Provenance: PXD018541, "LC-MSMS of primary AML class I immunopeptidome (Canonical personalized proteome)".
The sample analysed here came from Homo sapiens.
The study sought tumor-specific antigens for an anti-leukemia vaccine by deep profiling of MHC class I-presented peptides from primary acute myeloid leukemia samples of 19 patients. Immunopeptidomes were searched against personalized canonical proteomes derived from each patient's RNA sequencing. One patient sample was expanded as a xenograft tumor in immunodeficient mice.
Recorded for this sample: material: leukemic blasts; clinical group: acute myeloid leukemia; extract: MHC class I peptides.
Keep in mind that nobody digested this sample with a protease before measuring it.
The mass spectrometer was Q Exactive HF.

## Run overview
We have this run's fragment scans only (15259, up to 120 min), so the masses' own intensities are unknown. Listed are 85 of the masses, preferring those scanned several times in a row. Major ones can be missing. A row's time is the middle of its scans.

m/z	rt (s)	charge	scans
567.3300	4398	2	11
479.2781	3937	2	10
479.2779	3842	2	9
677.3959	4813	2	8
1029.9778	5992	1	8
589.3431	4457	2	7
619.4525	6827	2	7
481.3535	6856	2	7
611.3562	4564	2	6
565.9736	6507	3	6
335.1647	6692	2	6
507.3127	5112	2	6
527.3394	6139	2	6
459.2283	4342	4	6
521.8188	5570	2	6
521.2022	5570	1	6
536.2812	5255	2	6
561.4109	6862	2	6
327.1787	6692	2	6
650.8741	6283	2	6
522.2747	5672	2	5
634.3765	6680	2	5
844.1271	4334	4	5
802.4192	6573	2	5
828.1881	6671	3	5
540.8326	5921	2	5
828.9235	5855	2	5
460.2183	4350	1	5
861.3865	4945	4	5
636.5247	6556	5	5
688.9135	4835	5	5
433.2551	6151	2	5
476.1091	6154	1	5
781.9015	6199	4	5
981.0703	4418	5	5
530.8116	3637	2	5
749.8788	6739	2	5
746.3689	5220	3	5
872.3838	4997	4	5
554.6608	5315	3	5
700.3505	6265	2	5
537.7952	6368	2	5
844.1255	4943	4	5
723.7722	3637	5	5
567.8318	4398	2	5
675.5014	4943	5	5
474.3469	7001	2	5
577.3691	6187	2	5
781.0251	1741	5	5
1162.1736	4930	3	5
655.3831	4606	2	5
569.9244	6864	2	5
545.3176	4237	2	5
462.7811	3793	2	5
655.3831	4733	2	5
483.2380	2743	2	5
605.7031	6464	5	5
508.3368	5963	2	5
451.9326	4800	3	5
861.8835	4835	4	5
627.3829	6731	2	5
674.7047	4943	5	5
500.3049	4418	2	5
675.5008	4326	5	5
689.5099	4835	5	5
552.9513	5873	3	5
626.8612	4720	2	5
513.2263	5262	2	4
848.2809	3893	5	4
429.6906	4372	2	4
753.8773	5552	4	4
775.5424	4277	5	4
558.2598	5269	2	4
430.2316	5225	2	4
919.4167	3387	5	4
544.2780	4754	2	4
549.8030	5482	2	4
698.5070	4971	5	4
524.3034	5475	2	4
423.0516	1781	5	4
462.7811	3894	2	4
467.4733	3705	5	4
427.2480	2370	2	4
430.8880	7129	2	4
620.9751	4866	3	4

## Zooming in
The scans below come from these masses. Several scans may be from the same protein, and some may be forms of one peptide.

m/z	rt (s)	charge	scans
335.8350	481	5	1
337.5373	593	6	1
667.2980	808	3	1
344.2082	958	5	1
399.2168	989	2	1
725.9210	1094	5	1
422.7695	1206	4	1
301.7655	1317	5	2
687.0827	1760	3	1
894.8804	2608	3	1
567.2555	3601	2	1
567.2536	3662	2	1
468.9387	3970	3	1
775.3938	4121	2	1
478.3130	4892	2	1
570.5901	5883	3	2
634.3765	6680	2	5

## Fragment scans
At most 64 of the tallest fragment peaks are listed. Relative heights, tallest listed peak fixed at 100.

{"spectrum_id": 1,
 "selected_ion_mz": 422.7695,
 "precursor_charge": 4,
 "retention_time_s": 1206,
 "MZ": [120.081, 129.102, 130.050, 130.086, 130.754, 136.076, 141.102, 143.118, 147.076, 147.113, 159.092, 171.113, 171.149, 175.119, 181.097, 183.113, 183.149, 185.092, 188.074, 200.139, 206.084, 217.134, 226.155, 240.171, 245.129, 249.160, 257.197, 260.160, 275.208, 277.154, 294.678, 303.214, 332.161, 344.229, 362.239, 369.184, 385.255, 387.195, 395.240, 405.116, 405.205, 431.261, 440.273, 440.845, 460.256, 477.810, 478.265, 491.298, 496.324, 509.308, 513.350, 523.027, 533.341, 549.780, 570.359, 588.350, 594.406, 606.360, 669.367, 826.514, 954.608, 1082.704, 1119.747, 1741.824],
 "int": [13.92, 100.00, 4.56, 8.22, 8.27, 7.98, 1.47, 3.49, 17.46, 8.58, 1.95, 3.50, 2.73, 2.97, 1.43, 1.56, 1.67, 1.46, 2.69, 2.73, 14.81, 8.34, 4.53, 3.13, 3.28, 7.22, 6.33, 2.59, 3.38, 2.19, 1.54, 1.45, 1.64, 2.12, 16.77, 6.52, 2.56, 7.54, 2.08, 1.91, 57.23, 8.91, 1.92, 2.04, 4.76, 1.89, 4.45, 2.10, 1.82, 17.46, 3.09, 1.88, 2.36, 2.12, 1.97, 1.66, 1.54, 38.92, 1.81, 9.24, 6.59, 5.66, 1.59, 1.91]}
Peptide matches:
  KKGAKKKVVDPFSKK | firm, 98%
From: Small ribosomal subunit protein eS1 (RPS3A, P61247)
Ion assignments: imm F (120.08); b2²⁺ (129.10); y1-NH3 (130.09); y1 (147.11); AK internal (200.14); PF-CO internal (217.13); b2-NH3 (240.17); PF internal (245.13); b2 (257.20); y2 (275.21); y5-H2O²⁺ (294.68); PFS internal (332.16); y3-H2O (344.23); y3 (362.24); b4 (385.26); PFSK internal (460.26); y4-H2O (491.30); b5-NH3 (496.32); y4 (509.31); b5 (513.35); b10-NH3²⁺ (533.34); y5 (606.36); b10 (1082.70)

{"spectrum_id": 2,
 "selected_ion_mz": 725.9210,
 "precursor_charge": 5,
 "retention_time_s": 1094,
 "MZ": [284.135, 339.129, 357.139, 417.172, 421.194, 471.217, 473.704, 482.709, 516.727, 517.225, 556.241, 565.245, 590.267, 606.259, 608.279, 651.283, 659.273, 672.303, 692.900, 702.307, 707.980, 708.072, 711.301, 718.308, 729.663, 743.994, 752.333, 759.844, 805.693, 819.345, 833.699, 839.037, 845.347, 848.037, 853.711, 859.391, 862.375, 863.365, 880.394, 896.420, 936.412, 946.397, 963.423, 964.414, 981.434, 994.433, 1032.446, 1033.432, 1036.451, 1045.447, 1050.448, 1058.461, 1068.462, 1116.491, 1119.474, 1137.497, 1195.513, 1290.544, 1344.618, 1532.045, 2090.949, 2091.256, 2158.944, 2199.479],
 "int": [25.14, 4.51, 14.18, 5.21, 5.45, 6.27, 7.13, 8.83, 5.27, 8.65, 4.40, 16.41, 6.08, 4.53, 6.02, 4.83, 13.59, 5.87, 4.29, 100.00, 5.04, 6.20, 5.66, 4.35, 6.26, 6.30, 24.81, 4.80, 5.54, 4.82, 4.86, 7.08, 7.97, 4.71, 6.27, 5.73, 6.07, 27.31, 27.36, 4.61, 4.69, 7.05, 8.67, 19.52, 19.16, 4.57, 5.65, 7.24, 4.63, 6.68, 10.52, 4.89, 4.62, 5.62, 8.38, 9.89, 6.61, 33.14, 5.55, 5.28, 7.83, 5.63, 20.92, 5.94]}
Peptide matches: no confident match

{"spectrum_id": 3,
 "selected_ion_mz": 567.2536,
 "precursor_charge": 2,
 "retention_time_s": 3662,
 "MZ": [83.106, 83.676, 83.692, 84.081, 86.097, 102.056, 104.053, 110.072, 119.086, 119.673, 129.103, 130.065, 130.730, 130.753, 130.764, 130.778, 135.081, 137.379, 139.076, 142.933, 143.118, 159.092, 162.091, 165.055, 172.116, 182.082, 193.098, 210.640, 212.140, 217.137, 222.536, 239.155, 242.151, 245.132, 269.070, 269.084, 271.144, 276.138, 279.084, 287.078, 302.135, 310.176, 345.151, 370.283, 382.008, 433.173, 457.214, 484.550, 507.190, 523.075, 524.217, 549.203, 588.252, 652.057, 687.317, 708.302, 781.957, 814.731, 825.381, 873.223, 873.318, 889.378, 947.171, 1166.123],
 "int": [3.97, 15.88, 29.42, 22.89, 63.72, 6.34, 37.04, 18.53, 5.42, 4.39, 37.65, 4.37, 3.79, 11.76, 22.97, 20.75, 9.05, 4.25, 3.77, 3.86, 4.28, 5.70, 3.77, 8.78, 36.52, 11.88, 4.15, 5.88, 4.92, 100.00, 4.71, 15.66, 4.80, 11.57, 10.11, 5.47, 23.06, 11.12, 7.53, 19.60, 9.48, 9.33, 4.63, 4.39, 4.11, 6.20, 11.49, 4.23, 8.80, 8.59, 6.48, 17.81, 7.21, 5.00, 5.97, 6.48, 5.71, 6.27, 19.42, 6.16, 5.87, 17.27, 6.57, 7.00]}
Peptide matches:
  MISDVMM[Oxidation]KY | good, 95%
From: Serine/threonine-protein kinase Nek10 (NEK10, Q6ZWH5)
Ion assignments: imm K-NH3 (84.08); imm L/I (86.10); imm M (104.05); y1 (182.08); a2 (217.14); b2 (245.13); SDV internal (302.14); y2 (310.18); SDVM internal (433.17); y3 (457.21); y4 (588.25); y5 (687.32); y7-CH4SO (825.38); y7 (889.38)

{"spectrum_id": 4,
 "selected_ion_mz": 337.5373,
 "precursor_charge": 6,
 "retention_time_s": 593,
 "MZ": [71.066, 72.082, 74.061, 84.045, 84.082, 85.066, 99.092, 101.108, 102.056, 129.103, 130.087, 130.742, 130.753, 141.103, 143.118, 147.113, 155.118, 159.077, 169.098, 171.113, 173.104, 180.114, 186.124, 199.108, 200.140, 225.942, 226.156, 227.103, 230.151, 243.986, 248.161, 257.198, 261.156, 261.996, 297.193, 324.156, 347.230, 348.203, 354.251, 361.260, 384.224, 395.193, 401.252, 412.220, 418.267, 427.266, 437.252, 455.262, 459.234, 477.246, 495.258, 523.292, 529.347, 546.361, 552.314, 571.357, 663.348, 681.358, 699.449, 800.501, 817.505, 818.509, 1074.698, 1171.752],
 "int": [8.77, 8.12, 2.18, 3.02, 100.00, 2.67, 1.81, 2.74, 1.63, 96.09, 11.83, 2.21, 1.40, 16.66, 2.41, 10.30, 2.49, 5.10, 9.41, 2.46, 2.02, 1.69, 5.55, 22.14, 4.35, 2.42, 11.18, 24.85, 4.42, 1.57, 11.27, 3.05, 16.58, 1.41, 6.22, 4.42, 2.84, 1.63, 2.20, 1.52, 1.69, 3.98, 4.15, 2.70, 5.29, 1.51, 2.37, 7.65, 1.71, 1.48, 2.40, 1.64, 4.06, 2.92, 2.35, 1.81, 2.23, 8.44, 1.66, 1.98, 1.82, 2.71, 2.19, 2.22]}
Peptide matches:
  PEPAKSAPAPKKGSKKAVTK | firm, 99%
From: Histone H2B type 1-K (H2BC12, O60814) (or a close relative)
Ion assignments: imm V (72.08); y1²⁺ (74.06); imm E-H2O (84.05); imm K-NH3 (84.08); imm K (101.11); imm E (102.06); y1-H2O (129.10); y1-NH3 (130.09); y1 (147.11); a2 (199.11); b2 (227.10); y2-H2O (230.15); y2 (248.16); PAK internal (297.19); b3 (324.16); y3 (347.23); PKK internal (354.25); PAKS internal (384.22); b4 (395.19); KKGS internal (401.25); y4 (418.27); PAKSA internal (455.26); b5 (523.29); y10-NH3²⁺ (529.35); y5 (546.36); PAKSAP internal (552.31); b7-H2O (663.35); b7 (681.36); y8-H2O (800.50); y8 (818.51); y10 (1074.70); y11 (1171.75)

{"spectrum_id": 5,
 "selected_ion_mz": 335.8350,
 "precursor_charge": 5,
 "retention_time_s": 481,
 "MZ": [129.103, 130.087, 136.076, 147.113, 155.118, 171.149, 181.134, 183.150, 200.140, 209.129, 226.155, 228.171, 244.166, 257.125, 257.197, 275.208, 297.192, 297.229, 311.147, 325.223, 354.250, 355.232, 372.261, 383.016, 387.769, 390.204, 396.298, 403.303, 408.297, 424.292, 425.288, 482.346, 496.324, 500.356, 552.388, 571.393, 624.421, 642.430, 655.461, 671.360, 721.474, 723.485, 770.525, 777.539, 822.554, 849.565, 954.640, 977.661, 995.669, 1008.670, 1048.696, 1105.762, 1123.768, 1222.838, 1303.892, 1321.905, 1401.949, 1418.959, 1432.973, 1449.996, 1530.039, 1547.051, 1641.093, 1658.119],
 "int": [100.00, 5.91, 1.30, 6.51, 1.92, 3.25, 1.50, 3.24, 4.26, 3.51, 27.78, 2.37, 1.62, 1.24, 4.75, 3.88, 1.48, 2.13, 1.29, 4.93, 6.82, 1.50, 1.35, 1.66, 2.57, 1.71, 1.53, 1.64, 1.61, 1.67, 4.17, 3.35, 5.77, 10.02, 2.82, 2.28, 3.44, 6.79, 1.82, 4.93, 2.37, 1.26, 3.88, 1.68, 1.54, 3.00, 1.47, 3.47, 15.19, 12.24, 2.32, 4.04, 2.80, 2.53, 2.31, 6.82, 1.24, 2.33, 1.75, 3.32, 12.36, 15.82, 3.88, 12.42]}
Peptide matches:
  KPKVVKPKKAAPKKK | firm, 99%
From: Histone H1.2 (H1-2, P16403)
Ion assignments: y1-H2O (129.10); y1-NH3 (130.09); y1 (147.11); b2-NH3 (209.13); b2 (226.16); y2-H2O (257.20); y2 (275.21); APK internal (297.19); PKV internal (325.22); b3 (354.25); y3 (403.30); PKVV internal (424.29); PKKA internal (425.29); y4-H2O (482.35); PKKAA internal (496.32); y4 (500.36); b5 (552.39); y5 (571.39); y6 (642.43); y7 (770.53); b7 (777.54); y9 (995.67); y10 (1123.77); y11 (1222.84); y12 (1321.91); y13-NH3 (1432.97); y13 (1450.00); y14-NH3 (1530.04); y14 (1547.05)

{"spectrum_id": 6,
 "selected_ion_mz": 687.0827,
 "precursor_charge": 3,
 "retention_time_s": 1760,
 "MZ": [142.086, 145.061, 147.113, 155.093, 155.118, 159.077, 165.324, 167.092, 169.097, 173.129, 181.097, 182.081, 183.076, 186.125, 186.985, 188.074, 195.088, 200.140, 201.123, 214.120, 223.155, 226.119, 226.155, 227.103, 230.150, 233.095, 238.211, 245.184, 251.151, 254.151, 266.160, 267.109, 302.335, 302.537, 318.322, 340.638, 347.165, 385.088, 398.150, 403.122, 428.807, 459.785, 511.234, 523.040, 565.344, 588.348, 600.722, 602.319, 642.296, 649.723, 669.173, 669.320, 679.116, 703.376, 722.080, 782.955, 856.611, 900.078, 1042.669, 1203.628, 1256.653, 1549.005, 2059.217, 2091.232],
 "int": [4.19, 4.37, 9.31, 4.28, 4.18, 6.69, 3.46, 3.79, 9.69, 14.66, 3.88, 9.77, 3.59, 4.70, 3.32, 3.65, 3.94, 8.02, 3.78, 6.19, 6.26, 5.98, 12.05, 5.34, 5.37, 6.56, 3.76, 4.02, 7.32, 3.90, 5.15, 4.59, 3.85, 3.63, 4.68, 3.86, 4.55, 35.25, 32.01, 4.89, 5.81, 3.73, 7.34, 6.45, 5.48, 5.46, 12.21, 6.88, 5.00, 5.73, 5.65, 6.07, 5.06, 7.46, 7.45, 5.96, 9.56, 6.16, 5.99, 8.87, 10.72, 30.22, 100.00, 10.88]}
Peptide matches:
  MEHIHKLKADKARKKLL | good, 90%
From: Large ribosomal subunit protein eL19 (RPL19, P84098)
Ion assignments: a2 (233.10); y2 (245.18); b3 (398.15); y7²⁺ (428.81); b4 (511.23); b10²⁺ (602.32); y7 (856.61); y15²⁺ (900.08); y9 (1042.67); b10 (1203.63); y13 (1549.01)

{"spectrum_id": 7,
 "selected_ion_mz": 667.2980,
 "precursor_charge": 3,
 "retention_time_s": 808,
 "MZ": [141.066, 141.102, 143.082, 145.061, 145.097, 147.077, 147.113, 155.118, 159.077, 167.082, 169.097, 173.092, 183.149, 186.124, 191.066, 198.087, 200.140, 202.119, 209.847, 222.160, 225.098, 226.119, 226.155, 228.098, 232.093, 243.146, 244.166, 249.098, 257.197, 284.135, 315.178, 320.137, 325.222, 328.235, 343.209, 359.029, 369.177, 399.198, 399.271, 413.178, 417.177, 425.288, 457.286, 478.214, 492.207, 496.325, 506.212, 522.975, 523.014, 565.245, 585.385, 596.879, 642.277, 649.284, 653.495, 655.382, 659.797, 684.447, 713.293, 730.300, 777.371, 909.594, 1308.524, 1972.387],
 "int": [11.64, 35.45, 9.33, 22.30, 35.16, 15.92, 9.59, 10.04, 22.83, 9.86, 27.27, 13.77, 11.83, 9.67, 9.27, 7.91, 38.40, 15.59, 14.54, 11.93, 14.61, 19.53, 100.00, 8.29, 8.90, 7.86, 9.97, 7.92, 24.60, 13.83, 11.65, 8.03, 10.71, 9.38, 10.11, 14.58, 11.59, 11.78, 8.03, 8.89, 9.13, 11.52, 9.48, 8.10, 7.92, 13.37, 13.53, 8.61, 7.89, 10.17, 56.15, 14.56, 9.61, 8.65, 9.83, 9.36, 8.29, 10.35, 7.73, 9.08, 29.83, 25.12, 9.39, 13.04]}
Peptide matches: not identified

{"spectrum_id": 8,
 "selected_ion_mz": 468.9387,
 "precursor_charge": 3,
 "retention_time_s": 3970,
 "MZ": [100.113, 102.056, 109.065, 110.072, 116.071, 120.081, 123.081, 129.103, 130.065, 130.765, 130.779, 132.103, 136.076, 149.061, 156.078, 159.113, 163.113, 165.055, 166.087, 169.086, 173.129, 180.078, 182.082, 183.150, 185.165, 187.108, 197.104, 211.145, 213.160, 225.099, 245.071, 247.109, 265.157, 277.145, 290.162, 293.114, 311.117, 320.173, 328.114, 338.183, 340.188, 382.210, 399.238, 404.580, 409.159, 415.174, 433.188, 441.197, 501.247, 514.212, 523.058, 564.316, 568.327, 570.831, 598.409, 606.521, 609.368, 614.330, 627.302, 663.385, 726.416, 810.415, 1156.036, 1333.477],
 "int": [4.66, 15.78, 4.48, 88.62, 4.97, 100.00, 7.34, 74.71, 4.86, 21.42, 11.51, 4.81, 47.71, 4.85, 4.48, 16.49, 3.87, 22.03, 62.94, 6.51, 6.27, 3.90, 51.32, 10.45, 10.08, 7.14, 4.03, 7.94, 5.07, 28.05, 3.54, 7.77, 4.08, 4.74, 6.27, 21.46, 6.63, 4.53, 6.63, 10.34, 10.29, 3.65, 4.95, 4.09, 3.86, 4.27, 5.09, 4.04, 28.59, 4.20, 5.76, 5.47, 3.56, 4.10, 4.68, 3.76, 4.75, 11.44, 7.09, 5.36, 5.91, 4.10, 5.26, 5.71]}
Peptide matches:
  HSLYLKVKGNVF | firm, 98%
From: Large ribosomal subunit protein eL19 (RPL19, P84098)
Ion assignments: imm H (110.07); imm F (120.08); imm Y (136.08); y1 (166.09); a2 (197.10); b2 (225.10); y2 (265.16); b3-H2O (320.17); b3 (338.18); VKGN internal (399.24); b4 (501.25); y5 (564.32); b10²⁺ (570.83); b5 (614.33); y6 (663.39)

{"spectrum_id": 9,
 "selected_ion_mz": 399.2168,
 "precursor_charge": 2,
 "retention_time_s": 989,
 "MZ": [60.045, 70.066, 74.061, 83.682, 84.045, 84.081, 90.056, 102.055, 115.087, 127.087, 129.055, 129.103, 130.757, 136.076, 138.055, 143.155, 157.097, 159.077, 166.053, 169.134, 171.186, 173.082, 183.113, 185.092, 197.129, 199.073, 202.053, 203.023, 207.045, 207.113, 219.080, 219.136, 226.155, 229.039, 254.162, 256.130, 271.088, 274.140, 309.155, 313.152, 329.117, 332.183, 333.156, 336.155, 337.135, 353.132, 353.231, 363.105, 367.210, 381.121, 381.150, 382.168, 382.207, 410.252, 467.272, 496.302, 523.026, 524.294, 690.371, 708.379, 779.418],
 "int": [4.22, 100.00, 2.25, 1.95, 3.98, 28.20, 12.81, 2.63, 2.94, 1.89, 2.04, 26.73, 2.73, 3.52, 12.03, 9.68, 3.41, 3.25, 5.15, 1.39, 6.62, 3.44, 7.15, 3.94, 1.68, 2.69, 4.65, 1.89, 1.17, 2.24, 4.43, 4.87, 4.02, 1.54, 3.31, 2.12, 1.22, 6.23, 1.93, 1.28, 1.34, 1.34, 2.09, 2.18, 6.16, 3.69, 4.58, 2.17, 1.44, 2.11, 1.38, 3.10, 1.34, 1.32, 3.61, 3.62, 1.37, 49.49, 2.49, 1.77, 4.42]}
Peptide matches:
  RPVGGGPSA | firm, 99%
From: Fas-activated serine/threonine kinase (FASTK, Q14296)
Ion assignments: imm S (60.05); imm P (70.07); y1 (90.06); VG-CO internal (129.10); VG internal (157.10); y2-H2O (159.08); PV-CO internal (169.13); PS internal (185.09); PV internal (197.13); b2 (254.16); y3-H2O (256.13); y3 (274.14); y4-H2O (313.15); b3 (353.23); b4 (410.25); b5 (467.27); a6 (496.30); b6 (524.29); b8-H2O (690.37); b8 (708.38)

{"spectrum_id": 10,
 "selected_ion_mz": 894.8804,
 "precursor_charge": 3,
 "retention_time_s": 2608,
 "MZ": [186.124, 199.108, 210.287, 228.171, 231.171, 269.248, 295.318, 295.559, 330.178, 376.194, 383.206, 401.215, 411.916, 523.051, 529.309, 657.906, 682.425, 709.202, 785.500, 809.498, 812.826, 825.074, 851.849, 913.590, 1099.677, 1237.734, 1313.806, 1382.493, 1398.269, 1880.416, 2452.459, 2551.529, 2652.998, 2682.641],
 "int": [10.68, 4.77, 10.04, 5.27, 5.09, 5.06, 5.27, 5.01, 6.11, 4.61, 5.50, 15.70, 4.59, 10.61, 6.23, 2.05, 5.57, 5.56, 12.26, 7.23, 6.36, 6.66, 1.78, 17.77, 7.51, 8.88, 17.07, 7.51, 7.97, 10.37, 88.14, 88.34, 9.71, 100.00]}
Peptide matches:
  SGGKAKKKKWSKGKVRDKLNNLVL | good, 90%
From: Small ribosomal subunit protein eS25 (RPS25, P62851)
Ion assignments: GK internal (186.12); KV internal (228.17); y2 (231.17); b4 (330.18); b5-H2O (383.21); b5 (401.22); b6 (529.31); b12²⁺ (657.91); b8 (785.50); b9 (913.59); b10 (1099.68); b22 (2452.46); b23 (2551.53); precursor (2682.64)

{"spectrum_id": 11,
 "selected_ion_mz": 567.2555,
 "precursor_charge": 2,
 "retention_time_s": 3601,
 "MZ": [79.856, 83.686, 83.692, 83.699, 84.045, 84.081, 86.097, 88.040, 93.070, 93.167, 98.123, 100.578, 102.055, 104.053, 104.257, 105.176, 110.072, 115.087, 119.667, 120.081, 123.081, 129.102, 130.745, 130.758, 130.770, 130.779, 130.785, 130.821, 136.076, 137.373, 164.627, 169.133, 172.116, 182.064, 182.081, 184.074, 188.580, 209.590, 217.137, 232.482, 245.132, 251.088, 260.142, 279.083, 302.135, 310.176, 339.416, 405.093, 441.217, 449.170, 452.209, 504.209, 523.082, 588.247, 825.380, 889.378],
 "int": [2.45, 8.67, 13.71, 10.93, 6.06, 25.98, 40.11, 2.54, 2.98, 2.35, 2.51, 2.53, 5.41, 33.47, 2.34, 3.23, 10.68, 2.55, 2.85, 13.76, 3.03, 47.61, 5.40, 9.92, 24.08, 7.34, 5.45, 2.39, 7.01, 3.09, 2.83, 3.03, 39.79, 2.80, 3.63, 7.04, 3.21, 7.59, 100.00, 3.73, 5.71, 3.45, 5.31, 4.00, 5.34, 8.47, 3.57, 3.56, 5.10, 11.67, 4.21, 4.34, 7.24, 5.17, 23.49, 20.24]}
Same precursor as scan 3. A modification may sit on another residue here, which would move the fragments between the two sites. Recurring here: that scan's b2, y1, y2, y4 and y7.
Peptide matches:
  MISDVM[Oxidation]MKY | good, 95%
  MISDVMM[Oxidation]KY | speculative, 5%
From: Serine/threonine-protein kinase Nek10 (NEK10, Q6ZWH5)
Ion assignments under the best match: imm K-NH3 (84.08); imm L/I (86.10); imm D (88.04); imm M (104.05); imm Y (136.08); y1 (182.08); a2 (217.14); b2 (245.13); SDV internal (302.14); y2 (310.18); y3 (441.22); SDVM[Oxidation] internal (449.17); y4 (588.25); y7-CH4SO (825.38); y7 (889.38)

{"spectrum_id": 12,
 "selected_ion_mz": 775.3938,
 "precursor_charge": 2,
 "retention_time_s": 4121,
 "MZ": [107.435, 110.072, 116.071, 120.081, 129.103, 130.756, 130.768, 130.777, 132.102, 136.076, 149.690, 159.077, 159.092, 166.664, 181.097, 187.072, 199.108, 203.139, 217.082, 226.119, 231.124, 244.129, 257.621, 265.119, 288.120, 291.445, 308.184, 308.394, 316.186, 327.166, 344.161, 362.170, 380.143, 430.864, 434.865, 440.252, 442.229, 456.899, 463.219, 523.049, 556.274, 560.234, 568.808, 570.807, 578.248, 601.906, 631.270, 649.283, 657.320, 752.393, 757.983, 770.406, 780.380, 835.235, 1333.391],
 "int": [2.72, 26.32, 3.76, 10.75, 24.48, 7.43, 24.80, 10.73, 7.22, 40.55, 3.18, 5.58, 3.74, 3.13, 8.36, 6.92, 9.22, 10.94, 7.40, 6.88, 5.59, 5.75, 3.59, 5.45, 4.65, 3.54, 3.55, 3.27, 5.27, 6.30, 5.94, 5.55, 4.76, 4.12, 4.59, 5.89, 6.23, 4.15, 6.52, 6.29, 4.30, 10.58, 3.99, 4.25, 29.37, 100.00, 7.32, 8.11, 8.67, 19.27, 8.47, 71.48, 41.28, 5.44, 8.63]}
Peptide matches:
  KDSPQTIPTYTDAL | good, 90%
From: Caspase-14 (CASP14, P31944), a common contaminant
Ion assignments: y1 (132.10); imm Y (136.08); y2 (203.14); b2-H2O (226.12); b2 (244.13); TDA internal (288.12); PQT internal (327.17); PTY-H2O internal (344.16); PTY internal (362.17); YTD internal (380.14); PQTI internal (440.25); PTYT internal (463.22); b5 (556.27); PTYTD internal (578.25); PTYTDA internal (649.28); b6 (657.32); b7-H2O (752.39); b7 (770.41); y7 (780.38)

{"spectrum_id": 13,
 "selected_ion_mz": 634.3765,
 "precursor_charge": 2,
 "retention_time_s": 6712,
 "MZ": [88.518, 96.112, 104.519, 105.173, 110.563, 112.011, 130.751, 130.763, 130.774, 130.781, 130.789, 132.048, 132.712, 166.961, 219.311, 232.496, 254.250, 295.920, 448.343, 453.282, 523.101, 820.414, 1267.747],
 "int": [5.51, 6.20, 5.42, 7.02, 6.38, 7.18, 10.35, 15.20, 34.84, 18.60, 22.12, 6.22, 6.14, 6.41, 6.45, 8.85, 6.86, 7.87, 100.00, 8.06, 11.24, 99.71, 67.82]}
Peptide matches: unassigned

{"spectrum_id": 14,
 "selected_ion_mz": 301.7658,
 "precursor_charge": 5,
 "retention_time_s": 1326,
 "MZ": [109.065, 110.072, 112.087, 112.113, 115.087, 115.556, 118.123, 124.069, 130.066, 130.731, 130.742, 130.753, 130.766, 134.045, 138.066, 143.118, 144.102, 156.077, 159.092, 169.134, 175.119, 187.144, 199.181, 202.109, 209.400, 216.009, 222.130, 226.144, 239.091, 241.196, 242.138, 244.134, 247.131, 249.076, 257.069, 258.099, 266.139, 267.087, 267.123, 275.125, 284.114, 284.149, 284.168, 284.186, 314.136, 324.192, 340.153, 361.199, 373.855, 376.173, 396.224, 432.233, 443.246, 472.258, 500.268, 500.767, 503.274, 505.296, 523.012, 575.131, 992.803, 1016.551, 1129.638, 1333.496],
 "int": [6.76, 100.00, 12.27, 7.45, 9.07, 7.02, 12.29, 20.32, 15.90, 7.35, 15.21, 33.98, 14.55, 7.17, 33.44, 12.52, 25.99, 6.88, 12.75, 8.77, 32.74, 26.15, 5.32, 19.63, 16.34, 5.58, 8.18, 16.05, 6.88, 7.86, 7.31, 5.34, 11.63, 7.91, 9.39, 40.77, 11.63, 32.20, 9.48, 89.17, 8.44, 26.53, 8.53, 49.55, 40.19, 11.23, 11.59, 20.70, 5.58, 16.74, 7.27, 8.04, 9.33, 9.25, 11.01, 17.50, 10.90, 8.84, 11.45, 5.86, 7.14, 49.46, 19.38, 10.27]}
Peptide matches:
  HHTIGGSRRAAWR | firm, 99%
From: Large ribosomal subunit protein eL15 (RPL15, P61313)
Ion assignments: imm H (110.07); imm R-NH3 (112.09); b2²⁺ (138.07); imm W (159.09); y1 (175.12); a2 (247.13); b2 (275.13); y2 (361.20); b3 (376.17); y3 (432.23); y7-NH3²⁺ (443.25); y9-NH3²⁺ (500.27); y4 (503.27); y9 (1016.55); y10 (1129.64)

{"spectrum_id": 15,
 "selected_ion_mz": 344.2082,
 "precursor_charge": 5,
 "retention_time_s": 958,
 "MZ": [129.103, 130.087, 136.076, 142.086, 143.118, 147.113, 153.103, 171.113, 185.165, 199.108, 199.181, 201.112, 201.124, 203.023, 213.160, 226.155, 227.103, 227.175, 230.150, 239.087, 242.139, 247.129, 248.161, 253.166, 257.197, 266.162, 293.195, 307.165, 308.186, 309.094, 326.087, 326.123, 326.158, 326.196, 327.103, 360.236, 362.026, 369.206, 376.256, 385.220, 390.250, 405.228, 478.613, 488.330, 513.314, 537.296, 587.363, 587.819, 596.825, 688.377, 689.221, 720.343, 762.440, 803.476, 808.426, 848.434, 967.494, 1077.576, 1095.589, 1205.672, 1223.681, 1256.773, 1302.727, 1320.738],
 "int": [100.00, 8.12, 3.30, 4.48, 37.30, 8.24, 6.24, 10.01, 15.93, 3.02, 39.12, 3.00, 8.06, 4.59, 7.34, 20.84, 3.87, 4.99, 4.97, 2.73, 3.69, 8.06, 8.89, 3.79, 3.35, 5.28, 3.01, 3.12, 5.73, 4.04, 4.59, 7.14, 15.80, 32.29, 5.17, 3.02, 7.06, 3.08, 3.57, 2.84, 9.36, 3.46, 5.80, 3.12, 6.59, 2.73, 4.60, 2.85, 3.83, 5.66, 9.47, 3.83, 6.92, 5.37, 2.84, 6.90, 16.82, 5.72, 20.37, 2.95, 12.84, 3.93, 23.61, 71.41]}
Peptide matches:
  AVLLPKKTESHHKTK | firm, 99%
From: Histone H2A type 1-J (H2AC14, Q99878)
Ion assignments: y1-H2O (129.10); y1-NH3 (130.09); a2 (143.12); y1 (147.11); b2-H2O (153.10); b2 (171.11); y2-H2O (230.15); y2 (248.16); y6²⁺ (369.21); y3 (376.26); y12³⁺ (478.61); y4 (513.31); y7-H2O (848.43); y8 (967.49); y9-H2O (1077.58); y9 (1095.59); y10-H2O (1205.67); y10 (1223.68); y11-H2O (1302.73); y11 (1320.74)

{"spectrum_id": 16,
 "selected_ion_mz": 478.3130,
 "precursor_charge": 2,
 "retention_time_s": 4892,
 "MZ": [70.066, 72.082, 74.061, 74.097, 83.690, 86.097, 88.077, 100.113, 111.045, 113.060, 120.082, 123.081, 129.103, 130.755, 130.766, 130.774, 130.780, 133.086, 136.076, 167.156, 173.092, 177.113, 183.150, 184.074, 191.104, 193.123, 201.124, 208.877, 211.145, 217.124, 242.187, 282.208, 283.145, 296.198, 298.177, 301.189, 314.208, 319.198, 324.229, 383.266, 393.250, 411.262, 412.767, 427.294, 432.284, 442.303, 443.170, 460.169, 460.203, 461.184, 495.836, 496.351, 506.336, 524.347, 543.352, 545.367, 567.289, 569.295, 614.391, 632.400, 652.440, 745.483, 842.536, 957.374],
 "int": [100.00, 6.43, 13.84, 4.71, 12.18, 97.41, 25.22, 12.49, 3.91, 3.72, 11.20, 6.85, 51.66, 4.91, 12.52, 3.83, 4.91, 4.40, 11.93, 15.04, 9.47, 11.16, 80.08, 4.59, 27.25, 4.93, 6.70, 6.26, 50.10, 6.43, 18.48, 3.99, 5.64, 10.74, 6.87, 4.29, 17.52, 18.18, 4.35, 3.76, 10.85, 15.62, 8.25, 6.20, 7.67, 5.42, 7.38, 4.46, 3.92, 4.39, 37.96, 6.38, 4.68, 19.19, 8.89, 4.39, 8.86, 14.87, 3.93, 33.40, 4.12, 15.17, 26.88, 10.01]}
Peptide matches:
  LPLSLLKTA | firm, 99%
From: U6 snRNA-associated Sm-like protein LSm4 (LSM4, Q9Y4Z0)
Ion assignments: imm P (70.07); imm T (74.06); imm L/I (86.10); y2-H2O (173.09); a2 (183.15); y2 (191.10); LS internal (201.12); b2 (211.15); LK internal (242.19); LSL-H2O internal (296.20); PLS internal (298.18); y3-H2O (301.19); LSL internal (314.21); y3 (319.20); b3 (324.23); b7²⁺ (383.27); b4-H2O (393.25); b4 (411.26); y8-H2O²⁺ (412.77); LSLL internal (427.29); y4 (432.28); SLLK internal (442.30); a5 (496.35); b5-H2O (506.34); b5 (524.35); y5 (545.37); y6-H2O (614.39); y6 (632.40); PLSLLK internal (652.44); y7 (745.48); y8 (842.54)

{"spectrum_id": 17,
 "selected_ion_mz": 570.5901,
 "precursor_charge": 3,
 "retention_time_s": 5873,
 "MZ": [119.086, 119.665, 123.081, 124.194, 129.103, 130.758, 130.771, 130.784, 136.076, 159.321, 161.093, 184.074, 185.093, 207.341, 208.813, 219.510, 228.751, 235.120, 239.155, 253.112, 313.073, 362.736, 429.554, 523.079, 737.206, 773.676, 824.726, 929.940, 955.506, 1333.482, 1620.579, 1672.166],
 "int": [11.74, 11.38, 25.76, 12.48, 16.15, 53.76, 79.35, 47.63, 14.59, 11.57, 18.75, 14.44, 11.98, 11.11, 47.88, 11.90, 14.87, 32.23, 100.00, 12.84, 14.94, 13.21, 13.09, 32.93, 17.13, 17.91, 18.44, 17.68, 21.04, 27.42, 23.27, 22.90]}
Peptide matches: no peptide assigned

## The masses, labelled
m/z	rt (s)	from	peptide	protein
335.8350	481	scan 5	KPKVVKPKKAAPKKK	H1-2
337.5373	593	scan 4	PEPAKSAPAPKKGSKKAVTK	H2BC12 (or a close relative)
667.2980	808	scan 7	unknown	-
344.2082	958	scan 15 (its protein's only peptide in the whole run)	AVLLPKKTESHHKTK	H2AC14 (rests on one peptide)
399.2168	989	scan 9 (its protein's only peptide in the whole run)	RPVGGGPSA	FASTK (rests on one peptide)
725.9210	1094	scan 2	unknown	-
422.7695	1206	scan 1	KKGAKKKVVDPFSKK	RPS3A
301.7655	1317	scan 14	HHTIGGSRRAAWR	RPL15
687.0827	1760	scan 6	MEHIHKLKADKARKKLL	RPL19
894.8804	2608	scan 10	SGGKAKKKKWSKGKVRDKLNNLVL	RPS25
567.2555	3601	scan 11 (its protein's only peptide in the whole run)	MISDVM[Oxidation]MKY (site uncertain)	NEK10 (rests on one peptide)
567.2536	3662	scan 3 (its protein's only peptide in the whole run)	MISDVMM[Oxidation]KY	NEK10 (rests on one peptide)
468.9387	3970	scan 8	HSLYLKVKGNVF	RPL19
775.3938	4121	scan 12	KDSPQTIPTYTDAL	CASP14, a contaminant
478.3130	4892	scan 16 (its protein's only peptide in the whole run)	LPLSLLKTA	LSM4 (rests on one peptide)
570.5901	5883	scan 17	unknown	-
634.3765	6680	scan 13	unknown	-

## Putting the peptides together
- Scans 6 and 8: 2 peptides of Large ribosomal subunit protein eL19 (RPL19, P84098). These scans cover residues 121-132 and 139-155 of its 196 residues.